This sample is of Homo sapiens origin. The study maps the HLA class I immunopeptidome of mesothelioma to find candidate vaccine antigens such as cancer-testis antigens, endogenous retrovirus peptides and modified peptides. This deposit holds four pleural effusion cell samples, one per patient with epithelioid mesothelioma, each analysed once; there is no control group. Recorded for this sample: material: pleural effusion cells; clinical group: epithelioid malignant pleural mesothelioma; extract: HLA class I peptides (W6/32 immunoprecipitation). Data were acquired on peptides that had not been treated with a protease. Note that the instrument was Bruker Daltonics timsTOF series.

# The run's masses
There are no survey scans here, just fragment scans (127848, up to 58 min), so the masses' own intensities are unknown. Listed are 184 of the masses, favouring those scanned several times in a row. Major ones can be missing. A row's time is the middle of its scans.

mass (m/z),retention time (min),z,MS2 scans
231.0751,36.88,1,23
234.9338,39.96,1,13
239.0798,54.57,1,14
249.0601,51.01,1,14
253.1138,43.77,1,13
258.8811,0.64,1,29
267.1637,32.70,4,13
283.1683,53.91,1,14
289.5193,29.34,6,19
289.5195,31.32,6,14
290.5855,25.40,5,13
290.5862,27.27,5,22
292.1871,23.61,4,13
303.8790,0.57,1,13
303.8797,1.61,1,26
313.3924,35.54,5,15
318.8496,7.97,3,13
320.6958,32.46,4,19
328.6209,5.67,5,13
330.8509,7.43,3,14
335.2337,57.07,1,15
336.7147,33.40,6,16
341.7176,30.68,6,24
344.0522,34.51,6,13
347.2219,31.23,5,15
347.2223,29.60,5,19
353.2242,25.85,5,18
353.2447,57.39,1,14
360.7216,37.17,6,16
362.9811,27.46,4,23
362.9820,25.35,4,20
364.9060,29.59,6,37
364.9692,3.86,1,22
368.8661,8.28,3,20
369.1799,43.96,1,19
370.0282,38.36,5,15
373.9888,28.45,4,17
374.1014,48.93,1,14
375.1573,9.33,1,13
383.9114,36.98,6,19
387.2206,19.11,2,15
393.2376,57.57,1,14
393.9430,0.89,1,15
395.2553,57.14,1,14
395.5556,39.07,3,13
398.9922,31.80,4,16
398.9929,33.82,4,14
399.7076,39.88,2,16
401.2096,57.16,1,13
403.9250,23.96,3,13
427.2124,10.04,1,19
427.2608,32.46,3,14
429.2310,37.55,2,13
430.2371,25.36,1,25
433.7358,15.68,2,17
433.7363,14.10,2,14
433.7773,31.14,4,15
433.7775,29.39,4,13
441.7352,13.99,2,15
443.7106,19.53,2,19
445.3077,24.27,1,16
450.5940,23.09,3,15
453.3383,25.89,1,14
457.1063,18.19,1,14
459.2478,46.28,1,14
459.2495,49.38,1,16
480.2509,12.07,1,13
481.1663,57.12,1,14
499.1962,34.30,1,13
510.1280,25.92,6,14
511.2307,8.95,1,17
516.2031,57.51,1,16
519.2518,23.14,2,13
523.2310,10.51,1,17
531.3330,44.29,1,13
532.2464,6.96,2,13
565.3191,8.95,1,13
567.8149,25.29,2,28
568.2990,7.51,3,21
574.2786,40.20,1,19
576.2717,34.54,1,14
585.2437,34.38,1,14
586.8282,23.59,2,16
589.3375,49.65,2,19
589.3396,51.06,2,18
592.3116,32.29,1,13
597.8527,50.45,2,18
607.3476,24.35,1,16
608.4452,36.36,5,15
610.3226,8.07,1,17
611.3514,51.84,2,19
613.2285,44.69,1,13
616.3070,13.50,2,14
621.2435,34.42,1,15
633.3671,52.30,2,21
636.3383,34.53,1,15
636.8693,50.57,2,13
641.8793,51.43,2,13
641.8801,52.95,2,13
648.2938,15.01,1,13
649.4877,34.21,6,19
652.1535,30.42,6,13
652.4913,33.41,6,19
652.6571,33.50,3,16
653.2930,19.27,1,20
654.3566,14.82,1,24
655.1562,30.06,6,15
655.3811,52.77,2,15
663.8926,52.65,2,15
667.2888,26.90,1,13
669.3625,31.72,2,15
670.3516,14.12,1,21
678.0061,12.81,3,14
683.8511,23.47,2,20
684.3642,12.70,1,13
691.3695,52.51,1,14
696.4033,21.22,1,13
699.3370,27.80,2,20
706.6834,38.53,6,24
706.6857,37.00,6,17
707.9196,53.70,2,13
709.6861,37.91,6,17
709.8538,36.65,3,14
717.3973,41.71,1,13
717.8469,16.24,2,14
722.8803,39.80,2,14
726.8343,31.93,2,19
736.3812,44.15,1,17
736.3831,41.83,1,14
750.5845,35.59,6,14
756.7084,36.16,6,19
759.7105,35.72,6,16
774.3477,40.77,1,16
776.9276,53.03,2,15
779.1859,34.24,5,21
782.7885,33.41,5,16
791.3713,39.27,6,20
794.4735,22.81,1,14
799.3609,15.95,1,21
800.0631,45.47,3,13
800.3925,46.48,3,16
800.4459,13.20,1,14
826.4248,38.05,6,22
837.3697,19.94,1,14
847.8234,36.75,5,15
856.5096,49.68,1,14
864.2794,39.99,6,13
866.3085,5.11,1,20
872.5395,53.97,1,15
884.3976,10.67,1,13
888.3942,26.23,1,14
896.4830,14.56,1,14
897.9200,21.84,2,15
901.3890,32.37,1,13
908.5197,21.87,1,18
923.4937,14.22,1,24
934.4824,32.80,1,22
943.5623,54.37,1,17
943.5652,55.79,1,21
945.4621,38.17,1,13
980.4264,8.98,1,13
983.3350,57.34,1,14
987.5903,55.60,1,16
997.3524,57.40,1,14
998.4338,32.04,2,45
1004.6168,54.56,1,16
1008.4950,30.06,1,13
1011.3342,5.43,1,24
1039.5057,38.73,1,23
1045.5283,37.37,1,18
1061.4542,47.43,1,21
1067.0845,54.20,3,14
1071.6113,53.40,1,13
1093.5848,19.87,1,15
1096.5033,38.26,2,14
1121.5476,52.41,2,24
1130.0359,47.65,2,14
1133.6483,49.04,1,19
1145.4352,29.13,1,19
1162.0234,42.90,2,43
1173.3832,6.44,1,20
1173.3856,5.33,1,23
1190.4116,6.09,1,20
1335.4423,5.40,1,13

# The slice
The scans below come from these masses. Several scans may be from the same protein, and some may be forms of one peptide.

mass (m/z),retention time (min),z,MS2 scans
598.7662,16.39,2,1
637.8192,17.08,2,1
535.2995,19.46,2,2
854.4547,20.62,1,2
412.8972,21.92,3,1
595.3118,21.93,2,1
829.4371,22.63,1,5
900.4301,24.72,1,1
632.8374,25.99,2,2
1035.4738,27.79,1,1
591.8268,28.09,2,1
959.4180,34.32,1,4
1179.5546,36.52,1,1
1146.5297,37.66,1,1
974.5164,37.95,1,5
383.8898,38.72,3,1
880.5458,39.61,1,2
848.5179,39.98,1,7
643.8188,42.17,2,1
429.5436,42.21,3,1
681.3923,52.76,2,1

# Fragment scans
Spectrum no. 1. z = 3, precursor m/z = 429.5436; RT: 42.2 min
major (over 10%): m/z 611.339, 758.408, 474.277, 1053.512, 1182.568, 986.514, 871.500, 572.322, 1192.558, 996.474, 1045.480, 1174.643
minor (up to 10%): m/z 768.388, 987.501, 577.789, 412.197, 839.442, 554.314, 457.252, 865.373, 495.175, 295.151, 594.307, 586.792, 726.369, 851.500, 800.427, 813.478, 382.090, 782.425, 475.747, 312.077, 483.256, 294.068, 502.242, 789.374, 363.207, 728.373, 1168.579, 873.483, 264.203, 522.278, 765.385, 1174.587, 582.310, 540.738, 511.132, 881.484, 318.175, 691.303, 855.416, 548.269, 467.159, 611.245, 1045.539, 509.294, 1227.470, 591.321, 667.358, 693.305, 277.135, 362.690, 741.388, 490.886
Matched peaks:
y2 318.175
y3 474.277
y4 611.339
y5 758.408
y6 871.500
y7 986.514
y8++ 522.278
y9++ 586.792
y3-NH3 457.252
y4-NH3 594.307
y5-NH3 741.388
y9-H2O++ 577.789
int(LFHR) 554.314
y7 isotope 987.501
Interpretation: NEGDLFHRLW
Confidence: very strong

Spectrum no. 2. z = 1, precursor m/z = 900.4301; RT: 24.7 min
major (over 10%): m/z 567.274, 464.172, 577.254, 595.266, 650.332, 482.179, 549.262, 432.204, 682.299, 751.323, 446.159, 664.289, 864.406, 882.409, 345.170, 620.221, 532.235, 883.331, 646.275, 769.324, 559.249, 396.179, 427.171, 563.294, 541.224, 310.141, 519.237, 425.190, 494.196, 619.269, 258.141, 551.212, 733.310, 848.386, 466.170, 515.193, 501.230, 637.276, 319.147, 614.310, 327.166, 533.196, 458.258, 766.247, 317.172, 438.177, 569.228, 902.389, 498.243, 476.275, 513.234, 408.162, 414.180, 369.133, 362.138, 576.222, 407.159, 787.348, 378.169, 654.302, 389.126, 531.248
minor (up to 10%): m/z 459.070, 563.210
Matched peaks:
y5 476.275
y6 563.294
y7 650.332
b5 482.179
b6 595.266
b7 682.299
b8 769.324
y5-H2O 458.258
b4-H2O 407.159
b5-H2O 464.172
b6-H2O 577.254
b7-H2O 664.289
b8-H2O 751.323
a3 310.141
a6 567.274
a7 654.302
precursor-H2O 882.409
int(SGI) 258.141
int(SSGI) 345.170
Interpretation: SYSSGISSL
Confidence: very strong

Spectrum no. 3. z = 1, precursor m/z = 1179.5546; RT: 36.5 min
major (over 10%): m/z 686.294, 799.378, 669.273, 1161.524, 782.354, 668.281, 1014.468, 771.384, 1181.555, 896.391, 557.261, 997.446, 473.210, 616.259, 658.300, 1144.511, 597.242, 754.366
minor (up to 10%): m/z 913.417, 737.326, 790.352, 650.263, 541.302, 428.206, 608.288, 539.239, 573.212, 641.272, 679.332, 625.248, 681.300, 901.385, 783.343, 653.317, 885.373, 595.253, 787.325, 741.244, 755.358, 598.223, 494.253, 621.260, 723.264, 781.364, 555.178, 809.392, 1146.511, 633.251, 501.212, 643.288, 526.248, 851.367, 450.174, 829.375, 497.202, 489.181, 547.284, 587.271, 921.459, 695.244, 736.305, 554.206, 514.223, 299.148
Matched peaks:
y4 494.253
y6 679.332
y8 921.459
b4 501.212
b6 686.294
b7 799.378
b8 913.417
b9 1014.468
y5-H2O 547.284
y7-H2O 790.352
b5-H2O 597.242
b5-NH3 598.223
b6-H2O 668.281
b6-NH3 669.273
b7-H2O 781.364
b7-NH3 782.354
b8-NH3 896.391
b9-NH3 997.446
a6 658.300
a7 771.384
precursor-H2O 1161.524
int(IENA) 428.206
Interpretation: EEIENAINTF
Confidence: very strong

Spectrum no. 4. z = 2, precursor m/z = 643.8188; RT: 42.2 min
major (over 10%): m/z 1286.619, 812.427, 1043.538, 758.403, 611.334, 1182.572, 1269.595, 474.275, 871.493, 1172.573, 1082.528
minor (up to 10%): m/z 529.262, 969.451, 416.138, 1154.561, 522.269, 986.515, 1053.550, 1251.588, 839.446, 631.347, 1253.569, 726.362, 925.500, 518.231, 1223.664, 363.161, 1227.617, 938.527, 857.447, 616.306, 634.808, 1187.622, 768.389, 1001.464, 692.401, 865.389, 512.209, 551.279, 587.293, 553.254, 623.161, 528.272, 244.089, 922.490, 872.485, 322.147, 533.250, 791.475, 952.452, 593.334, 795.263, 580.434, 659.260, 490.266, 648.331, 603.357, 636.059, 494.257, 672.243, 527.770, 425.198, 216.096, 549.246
Same neutral mass as scan 1, in a different charge state and at about the same time. Shared peaks include that scan's y3, y4, y5, y6, y7 and y8++.
Matched peaks:
y3 474.275
y4 611.334
y5 758.403
y6 871.493
y7 986.515
y8 1043.538
y8++ 522.269
y9 1172.573
b2 244.089
b4 416.138
b8 969.451
b9 1082.528
y4-H2O 593.334
y9-H2O 1154.561
b6-NH3 659.260
b9-NH3++ 533.250
a2 216.096
precursor-H2O++ 634.808
precursor 1286.619
y6 isotope 872.485
Interpretation: NEGDLFHRLW
Confidence: very strong

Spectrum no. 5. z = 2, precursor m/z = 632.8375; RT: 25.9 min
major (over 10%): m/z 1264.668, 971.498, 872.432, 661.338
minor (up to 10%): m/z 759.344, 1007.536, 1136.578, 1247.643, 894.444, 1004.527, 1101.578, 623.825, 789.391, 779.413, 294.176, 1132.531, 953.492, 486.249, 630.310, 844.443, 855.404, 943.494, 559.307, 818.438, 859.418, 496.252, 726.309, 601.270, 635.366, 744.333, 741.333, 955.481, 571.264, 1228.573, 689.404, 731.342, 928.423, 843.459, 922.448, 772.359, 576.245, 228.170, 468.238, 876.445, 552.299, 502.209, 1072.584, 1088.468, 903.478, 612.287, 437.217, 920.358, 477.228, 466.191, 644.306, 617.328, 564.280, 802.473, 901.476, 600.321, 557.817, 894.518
Matched peaks:
y2 294.176
y5 635.366
y7 779.413
y8 894.444
y9 1007.536
y10 1136.578
b4 486.249
b6 630.310
b7 759.344
b8 872.432
b9 971.498
y8-H2O 876.445
b4-H2O 468.238
b6-H2O 612.287
b7-H2O 741.333
b8-NH3 855.404
b9-H2O 953.492
b9-H2O++ 477.228
a7 731.342
a8 844.443
a9 943.494
precursor-H2O++ 623.825
precursor 1264.668
Interpretation: KEIDGSEIVKF
Confidence: very strong

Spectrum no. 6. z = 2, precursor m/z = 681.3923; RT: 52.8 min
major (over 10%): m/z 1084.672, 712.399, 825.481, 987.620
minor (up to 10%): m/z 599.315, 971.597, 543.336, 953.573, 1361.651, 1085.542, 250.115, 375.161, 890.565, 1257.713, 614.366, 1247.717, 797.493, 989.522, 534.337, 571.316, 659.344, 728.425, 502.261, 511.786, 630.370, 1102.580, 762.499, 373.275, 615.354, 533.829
Matched peaks:
y3 373.275
y6 762.499
y7 890.565
y8 987.620
y9 1084.672
y10 1247.717
b3 375.161
b8 989.522
b9 1102.580
y9-NH3++ 534.337
b9-NH3 1085.542
a2 250.115
int(PQYL) 502.261
int(PPQYL) 599.315
int(PPQYLI) 712.399
int(PQYLIL) 728.425
Interpretation: NYPPQYLILKL
Confidence: very strong

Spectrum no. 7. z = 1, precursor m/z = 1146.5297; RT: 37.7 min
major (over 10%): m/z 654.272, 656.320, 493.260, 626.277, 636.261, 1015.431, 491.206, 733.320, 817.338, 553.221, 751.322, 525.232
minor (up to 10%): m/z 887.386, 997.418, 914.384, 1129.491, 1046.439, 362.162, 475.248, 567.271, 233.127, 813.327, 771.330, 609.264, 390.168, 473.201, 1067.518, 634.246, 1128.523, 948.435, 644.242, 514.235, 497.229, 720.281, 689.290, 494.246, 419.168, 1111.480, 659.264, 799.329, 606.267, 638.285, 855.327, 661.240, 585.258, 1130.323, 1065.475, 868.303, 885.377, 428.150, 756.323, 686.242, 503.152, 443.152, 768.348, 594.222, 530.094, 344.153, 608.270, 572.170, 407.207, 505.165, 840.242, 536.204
Matched peaks:
y4 493.260
y5 656.320
y7 948.435
b3 362.162
b4 491.206
b5 654.272
b6 751.322
b7 914.384
b8 1015.431
y4-H2O 475.248
b4-H2O 473.201
b5-H2O 636.261
b6-H2O 733.320
b8-H2O 997.418
a5 626.277
precursor-H2O 1128.523
precursor-NH3 1129.491
int(PYE) 390.168
int(YPYT) 525.232
int(PYEY) 553.221
int(PYEYPY) 813.327
Interpretation: TPYEYPYTL
Confidence: very strong

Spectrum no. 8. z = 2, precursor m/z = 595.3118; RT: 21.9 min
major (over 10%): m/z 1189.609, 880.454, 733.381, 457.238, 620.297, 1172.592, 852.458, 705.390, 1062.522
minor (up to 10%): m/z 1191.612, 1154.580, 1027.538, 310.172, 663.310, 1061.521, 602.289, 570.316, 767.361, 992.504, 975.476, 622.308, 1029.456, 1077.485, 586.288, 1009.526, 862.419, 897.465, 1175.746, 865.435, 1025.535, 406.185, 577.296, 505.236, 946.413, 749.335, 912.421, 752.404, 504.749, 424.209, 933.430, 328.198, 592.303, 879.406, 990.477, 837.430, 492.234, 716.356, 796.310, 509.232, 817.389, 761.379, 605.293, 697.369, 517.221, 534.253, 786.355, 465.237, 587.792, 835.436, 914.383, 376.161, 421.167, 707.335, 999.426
Matched peaks:
y2 310.172
y4 570.316
y6 862.419
y7 990.477
y8 1061.521
b3 328.198
b4 457.238
b5 620.297
b6 733.381
b7 880.454
b5-H2O 602.289
b6-NH3 716.356
a5 592.303
a6 705.390
a7 852.458
precursor-H2O++ 586.288
precursor 1189.609
int(QEY) 421.167
int(QEYI) 534.253
Interpretation: KAQEYIFKY
Confidence: very strong

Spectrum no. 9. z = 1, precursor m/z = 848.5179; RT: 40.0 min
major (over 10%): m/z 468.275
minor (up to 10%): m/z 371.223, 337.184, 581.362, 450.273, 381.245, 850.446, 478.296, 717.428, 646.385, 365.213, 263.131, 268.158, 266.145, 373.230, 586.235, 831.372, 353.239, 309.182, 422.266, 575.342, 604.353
Matched peaks:
y4 371.223
y5 468.275
y6 581.362
b3 268.158
b4 381.245
b5 478.296
b6 575.342
b7 646.385
b8 717.428
int(PPA) 266.145
int(PPAA) 337.184
Interpretation: APVLPPAAL
Confidence: very strong

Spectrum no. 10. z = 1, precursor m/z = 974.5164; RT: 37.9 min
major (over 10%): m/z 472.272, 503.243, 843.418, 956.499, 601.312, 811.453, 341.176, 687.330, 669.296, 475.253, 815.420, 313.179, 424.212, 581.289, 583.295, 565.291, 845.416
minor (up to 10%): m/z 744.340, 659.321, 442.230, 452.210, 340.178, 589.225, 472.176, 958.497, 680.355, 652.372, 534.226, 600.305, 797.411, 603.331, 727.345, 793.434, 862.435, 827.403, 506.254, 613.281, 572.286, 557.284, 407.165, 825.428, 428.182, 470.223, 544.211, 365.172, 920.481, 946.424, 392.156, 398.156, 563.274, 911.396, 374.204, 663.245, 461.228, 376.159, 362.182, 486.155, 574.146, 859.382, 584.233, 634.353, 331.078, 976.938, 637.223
Matched peaks:
y5 472.272
y6 601.312
y8 811.453
b3 374.204
b4 503.243
b5 600.305
b6 687.330
b7 744.340
b8 843.418
y6-H2O 583.295
y8-H2O 793.434
a4 475.253
a8 815.420
precursor-H2O 956.499
int(PIE) 340.178
int(PSGV) 341.176
int(PIEPSG) 581.289
Interpretation: YPIEPSGVL
Confidence: very strong

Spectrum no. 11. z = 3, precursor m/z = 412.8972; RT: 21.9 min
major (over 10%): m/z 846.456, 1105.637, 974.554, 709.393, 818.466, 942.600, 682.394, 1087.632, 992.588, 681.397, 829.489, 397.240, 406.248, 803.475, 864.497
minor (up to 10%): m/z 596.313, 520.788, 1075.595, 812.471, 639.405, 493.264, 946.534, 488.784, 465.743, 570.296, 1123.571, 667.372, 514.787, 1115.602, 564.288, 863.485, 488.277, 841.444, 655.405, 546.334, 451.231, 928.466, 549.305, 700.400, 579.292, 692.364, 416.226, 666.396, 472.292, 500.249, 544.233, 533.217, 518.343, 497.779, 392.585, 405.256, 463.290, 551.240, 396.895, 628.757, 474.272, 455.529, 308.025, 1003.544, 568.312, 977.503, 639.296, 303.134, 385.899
Matched peaks:
y3 397.240
y6 829.489
y7 942.600
b4 564.288
b7 977.503
b8 1105.637
y6-NH3 812.471
y7-NH3++ 463.290
int(IRYI) 546.334
int(YIRY) 596.313
Interpretation: MYIRYIHKL
Confidence: very strong

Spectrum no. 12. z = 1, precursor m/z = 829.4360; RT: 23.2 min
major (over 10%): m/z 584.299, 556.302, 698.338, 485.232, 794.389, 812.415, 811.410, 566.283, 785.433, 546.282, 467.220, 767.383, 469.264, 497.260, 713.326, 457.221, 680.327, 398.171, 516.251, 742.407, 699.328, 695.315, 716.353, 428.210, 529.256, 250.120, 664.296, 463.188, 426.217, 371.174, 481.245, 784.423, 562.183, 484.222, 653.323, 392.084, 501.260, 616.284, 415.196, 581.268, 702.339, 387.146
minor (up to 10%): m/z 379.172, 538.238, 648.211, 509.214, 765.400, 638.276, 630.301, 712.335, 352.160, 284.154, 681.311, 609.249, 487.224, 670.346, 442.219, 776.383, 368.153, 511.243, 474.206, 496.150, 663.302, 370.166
Matched peaks:
y6 546.282
y8 742.407
b3 284.154
b5 428.210
b6 485.232
b7 584.299
b8 698.338
y5-NH3 442.219
y6-NH3 529.256
b6-H2O 467.220
b7-H2O 566.283
b8-H2O 680.327
b8-NH3 681.311
a7 556.302
a8 670.346
precursor-NH3 812.415
int(PVSGGV) 497.260
Interpretation: SPVSGGVNL
Confidence: very strong

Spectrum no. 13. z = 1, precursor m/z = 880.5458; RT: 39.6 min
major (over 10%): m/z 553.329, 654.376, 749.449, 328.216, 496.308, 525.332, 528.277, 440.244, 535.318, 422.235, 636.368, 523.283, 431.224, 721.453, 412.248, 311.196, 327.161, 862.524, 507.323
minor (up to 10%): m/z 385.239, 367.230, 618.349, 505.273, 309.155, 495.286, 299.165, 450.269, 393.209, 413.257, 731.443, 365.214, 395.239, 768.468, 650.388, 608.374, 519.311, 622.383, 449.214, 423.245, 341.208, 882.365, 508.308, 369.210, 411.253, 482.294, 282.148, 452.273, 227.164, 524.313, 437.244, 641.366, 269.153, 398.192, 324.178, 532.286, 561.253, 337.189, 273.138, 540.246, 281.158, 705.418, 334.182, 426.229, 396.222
Matched peaks:
y5 496.308
y7 654.376
b3 328.216
b4 385.239
b5 482.294
b6 553.329
b7 650.388
b8 749.449
y7-H2O 636.368
b4-H2O 367.230
b6-H2O 535.318
b8-H2O 731.443
a6 525.332
a7 622.383
a8 721.453
precursor-H2O 862.524
int(TGPA) 327.161
int(PAPV) 365.214
int(ITGP) 369.210
Interpretation: IITGPAPVL
Confidence: very strong

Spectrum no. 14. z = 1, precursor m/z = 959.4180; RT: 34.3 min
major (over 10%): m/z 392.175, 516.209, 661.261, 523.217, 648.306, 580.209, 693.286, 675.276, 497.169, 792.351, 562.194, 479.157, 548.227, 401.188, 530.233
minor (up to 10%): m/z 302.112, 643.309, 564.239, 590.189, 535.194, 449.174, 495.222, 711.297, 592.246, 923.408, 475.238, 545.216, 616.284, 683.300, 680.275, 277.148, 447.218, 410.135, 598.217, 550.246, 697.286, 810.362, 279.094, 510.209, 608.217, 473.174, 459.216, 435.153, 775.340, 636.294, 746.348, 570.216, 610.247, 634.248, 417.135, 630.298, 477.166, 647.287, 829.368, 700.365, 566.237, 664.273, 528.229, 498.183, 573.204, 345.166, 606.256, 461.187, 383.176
Matched peaks:
b2 277.148
b3 392.175
b4 523.217
b5 610.247
b6 711.297
b7 810.362
b5-H2O 592.246
b6-H2O 693.286
b7-H2O 792.351
a4 495.222
a6 683.300
int(YDM) 410.135
int(DMST) 435.153
int(YDMS) 497.169
Interpretation: IYDMSTVM
Confidence: very strong

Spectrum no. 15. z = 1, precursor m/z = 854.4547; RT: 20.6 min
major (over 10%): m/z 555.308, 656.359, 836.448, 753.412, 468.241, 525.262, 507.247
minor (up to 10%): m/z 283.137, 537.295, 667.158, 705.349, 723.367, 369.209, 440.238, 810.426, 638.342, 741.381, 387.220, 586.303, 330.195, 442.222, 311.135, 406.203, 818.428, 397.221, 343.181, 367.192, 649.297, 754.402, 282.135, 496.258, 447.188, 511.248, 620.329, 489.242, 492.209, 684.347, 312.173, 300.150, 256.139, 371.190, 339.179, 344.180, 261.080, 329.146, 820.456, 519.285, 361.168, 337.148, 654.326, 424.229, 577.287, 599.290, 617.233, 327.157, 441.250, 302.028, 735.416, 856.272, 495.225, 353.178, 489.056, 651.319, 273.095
Matched peaks:
y3 330.195
y4 387.220
y6 555.308
y7 656.359
y8 753.412
b3 300.150
b5 468.241
b6 525.262
b8 723.367
y4-H2O 369.209
y5-H2O 440.238
y6-H2O 537.295
y7-H2O 638.342
y8-H2O 735.416
b6-H2O 507.247
b8-H2O 705.349
precursor-H2O 836.448
int(PTPA) 367.192
Interpretation: TPTPAGPTI
Confidence: very strong

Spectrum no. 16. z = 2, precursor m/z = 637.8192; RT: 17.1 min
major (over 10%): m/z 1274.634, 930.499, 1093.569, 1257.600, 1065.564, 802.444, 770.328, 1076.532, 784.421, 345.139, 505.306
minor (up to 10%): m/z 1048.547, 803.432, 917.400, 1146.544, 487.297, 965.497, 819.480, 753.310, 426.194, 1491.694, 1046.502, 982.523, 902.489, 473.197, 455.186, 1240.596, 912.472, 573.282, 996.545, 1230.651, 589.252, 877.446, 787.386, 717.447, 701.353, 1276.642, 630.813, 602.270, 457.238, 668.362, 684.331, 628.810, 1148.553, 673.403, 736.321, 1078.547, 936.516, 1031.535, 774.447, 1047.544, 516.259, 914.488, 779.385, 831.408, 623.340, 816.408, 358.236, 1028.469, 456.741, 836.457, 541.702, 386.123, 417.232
Matched peaks:
y2 345.139
y3 473.197
y6 770.328
y7 917.400
y9 1146.544
b3 358.236
b4 505.306
b6 673.403
b7 802.444
b8 930.499
b9 1093.569
y3-H2O 455.186
y6-NH3 753.310
y8-NH3 1028.469
b4-H2O 487.297
b7-H2O 784.421
b8-H2O 912.472
b8-H2O++ 456.741
b8-NH3++ 457.238
b9-NH3 1076.532
a7 774.447
a9 1065.564
precursor-H2O++ 628.810
precursor 1274.634
int(PAEQ) 426.194
int(PAEQY) 589.252
Interpretation: KTKFPAEQYY
Confidence: very strong

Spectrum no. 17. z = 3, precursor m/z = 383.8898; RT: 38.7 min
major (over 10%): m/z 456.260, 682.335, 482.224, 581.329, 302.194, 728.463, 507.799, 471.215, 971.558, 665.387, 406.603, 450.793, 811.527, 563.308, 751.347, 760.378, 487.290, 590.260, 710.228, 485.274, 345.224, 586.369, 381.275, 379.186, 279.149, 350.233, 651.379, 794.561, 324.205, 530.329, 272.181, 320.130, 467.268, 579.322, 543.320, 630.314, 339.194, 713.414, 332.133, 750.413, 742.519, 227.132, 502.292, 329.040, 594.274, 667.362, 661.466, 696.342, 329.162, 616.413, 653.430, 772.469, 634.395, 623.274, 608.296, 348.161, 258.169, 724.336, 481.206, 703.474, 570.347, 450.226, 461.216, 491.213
Matched peaks: nothing assigned
Interpretation: not identified

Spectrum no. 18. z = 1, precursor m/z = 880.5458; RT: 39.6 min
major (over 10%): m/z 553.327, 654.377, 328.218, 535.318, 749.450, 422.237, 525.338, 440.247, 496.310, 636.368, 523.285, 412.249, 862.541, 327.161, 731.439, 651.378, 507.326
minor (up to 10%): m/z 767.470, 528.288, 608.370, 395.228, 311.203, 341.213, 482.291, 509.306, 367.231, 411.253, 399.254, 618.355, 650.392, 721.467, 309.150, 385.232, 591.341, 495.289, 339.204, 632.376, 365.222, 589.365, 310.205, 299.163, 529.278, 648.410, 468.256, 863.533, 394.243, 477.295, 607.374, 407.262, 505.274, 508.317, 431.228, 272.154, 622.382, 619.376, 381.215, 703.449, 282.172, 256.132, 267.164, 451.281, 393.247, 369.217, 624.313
The same precursor as scan 13 and at about the same time. The peaks in common include scan 13's b3, b4, b5, b6, b7, b8, y5 and y7.
Matched peaks:
y4 399.254
y5 496.310
y7 654.377
y8 767.470
b3 328.218
b4 385.232
b5 482.291
b6 553.327
b7 650.392
b8 749.450
y3-H2O 310.205
y7-H2O 636.368
b4-H2O 367.231
b6-H2O 535.318
b7-H2O 632.376
b8-H2O 731.439
a6 525.338
a7 622.382
precursor-H2O 862.541
precursor-NH3 863.533
int(ITG) 272.154
int(TGPA) 327.161
Interpretation: IITGPAPVL
Confidence: very strong

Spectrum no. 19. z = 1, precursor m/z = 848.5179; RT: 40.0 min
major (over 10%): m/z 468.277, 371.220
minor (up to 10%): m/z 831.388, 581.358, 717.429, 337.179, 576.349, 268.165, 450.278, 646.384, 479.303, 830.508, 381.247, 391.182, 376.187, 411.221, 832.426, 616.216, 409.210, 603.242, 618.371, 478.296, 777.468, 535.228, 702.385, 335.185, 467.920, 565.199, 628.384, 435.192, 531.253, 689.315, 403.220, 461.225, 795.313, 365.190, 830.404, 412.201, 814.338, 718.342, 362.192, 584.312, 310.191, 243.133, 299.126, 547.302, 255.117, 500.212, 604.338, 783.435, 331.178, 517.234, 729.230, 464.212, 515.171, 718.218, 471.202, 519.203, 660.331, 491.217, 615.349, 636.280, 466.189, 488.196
The same precursor as scan 9 and at about the same time. Recurring here: that scan's b3, b4, b5, b7, b8, y4, y5 and y6.
Matched peaks:
y4 371.220
y5 468.277
y6 581.358
y8 777.468
b3 268.165
b4 381.247
b5 478.296
b7 646.384
b8 717.429
b7-H2O 628.384
precursor-H2O 830.508
int(PPAA) 337.179
Interpretation: APVLPPAAL
Confidence: very strong

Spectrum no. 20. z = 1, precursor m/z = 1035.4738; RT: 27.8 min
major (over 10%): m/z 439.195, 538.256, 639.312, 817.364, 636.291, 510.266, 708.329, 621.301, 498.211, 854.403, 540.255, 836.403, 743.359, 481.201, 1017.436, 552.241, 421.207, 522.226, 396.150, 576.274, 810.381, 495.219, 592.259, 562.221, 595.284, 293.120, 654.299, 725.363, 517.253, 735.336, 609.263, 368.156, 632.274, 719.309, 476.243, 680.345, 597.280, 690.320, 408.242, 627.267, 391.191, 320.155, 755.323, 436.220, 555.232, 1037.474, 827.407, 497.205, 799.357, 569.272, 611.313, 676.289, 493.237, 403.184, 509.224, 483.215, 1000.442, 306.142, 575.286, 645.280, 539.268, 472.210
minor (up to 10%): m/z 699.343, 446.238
Matched peaks:
y4 498.211
y5 597.280
y6 654.299
y7 817.364
b4 439.195
b5 538.256
b6 639.312
b8 854.403
y4-NH3 481.201
y6-H2O 636.291
y7-H2O 799.357
b6-H2O 621.301
b7-H2O 708.329
b8-H2O 836.403
a5 510.266
a6 611.313
precursor-H2O 1017.436
int(YGV) 320.155
int(FYG) 368.156
int(YGVT) 421.207
b5 isotope 539.268
Interpretation: AFYGVTSQY
Confidence: very strong

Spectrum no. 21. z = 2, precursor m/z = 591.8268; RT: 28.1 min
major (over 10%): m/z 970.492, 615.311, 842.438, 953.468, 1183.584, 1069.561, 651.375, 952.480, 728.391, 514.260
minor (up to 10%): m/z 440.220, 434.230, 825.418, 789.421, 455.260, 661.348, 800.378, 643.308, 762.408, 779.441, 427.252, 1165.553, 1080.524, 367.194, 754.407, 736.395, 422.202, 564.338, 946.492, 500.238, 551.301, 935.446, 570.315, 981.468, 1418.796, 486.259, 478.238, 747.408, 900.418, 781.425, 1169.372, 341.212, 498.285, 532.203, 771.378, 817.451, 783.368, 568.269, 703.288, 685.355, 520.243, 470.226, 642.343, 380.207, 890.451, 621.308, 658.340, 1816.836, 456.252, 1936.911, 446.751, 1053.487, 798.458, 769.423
Matched peaks:
y3 367.194
y4 514.260
y5 615.311
y6 728.391
y7 842.438
y8 970.492
y9 1069.561
b3 341.212
b4 455.260
y7-NH3 825.418
y8-H2O 952.480
y8-NH3 953.468
b6-H2O 651.375
b7-H2O 798.458
int(TFGK) 434.230
Interpretation: IVQNITFGKY
Confidence: very strong

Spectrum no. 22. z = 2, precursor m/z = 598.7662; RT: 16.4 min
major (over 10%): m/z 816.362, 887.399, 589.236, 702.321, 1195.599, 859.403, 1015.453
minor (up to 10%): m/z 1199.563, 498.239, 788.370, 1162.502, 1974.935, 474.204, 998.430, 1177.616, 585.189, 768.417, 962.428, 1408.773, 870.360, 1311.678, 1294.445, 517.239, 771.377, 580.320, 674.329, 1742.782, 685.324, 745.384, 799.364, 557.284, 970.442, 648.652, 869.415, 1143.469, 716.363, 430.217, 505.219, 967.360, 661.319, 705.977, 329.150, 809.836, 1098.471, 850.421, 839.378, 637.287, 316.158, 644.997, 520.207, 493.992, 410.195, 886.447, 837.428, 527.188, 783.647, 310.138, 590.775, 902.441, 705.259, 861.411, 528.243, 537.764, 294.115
Matched peaks:
y2 310.138
b5 589.236
b6 702.321
b7 816.362
b8 887.399
b9 1015.453
b9-NH3 998.430
a6 674.329
a7 788.370
a8 859.403
Interpretation: RMADDLNAQY
Confidence: very strong

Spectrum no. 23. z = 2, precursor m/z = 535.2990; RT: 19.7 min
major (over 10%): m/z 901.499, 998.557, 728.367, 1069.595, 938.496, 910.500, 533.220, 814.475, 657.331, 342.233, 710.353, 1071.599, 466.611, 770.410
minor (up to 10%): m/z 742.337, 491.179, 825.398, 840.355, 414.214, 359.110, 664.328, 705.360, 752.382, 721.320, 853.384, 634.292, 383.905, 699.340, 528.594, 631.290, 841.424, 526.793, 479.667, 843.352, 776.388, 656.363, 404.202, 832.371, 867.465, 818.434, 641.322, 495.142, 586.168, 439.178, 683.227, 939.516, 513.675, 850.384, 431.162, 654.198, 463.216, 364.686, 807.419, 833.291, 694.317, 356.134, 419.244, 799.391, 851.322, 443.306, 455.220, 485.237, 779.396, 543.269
Matched peaks:
y3 342.233
y8 814.475
y9 901.499
y10 998.557
b7 641.322
b8 728.367
b8++ 364.686
b9 825.398
b10 938.496
b8-H2O 710.353
b9-H2O 807.419
b9-H2O++ 404.202
a10 910.500
precursor-NH3++ 526.793
precursor 1069.595
Interpretation: APSSARASPLL
Confidence: very strong

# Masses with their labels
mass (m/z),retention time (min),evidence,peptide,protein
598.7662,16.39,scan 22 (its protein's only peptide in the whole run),RMADDLNAQY,BBC3 (rests on one peptide)
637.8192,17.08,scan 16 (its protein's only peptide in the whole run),KTKFPAEQYY,TSN (rests on one peptide)
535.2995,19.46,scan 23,APSSARASPLL,DOCK4
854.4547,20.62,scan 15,TPTPAGPTI,QKI
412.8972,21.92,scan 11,MYIRYIHKL,DOCK4 (or a close relative)
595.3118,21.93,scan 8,KAQEYIFKY,DOCK4
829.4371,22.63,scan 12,SPVSGGVNL,TRIR
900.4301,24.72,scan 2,SYSSGISSL,DOCK4
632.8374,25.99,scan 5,KEIDGSEIVKF,DOCK4
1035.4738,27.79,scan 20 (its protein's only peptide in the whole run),AFYGVTSQY,TEAD1 (rests on one peptide)
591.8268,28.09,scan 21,IVQNITFGKY,MKLN1
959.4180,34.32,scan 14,IYDMSTVM,SF3B2
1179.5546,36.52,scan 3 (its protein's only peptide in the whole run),EEIENAINTF,CCDC112 (rests on one peptide)
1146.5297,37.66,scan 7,TPYEYPYTL,QKI
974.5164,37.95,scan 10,YPIEPSGVL,QKI
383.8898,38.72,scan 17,unknown,-
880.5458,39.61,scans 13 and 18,IITGPAPVL,QKI
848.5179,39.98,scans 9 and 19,APVLPPAAL,QKI
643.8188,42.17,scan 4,NEGDLFHRLW,DOCK4
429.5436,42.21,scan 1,NEGDLFHRLW,DOCK4
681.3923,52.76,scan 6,NYPPQYLILKL,MKLN1

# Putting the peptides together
- Scans 1, 2, 4, 5, 8, 11 and 23: 6 peptides of Dedicator of cytokinesis protein 4 (DOCK4, Q8N1I0). These scans cover residues 107-116, 605-615, 703-711, 1198-1206, 1693-1703 and 1846-1854 of its 1966 residues. 1 of the peptides could also come from a close relative.
- Scans 6 and 21: 2 peptides of Muskelin (MKLN1, Q9UL63). These scans cover residues 52-62 and 67-76 of its 735 residues.
- Scans 7, 9, 10, 13, 15, 18 and 19: 5 peptides of KH domain-containing RNA-binding protein QKI (QKI, Q96PU8). These scans cover residues 228-241, 243-251, 286-294 and 303-311 of its 341 residues.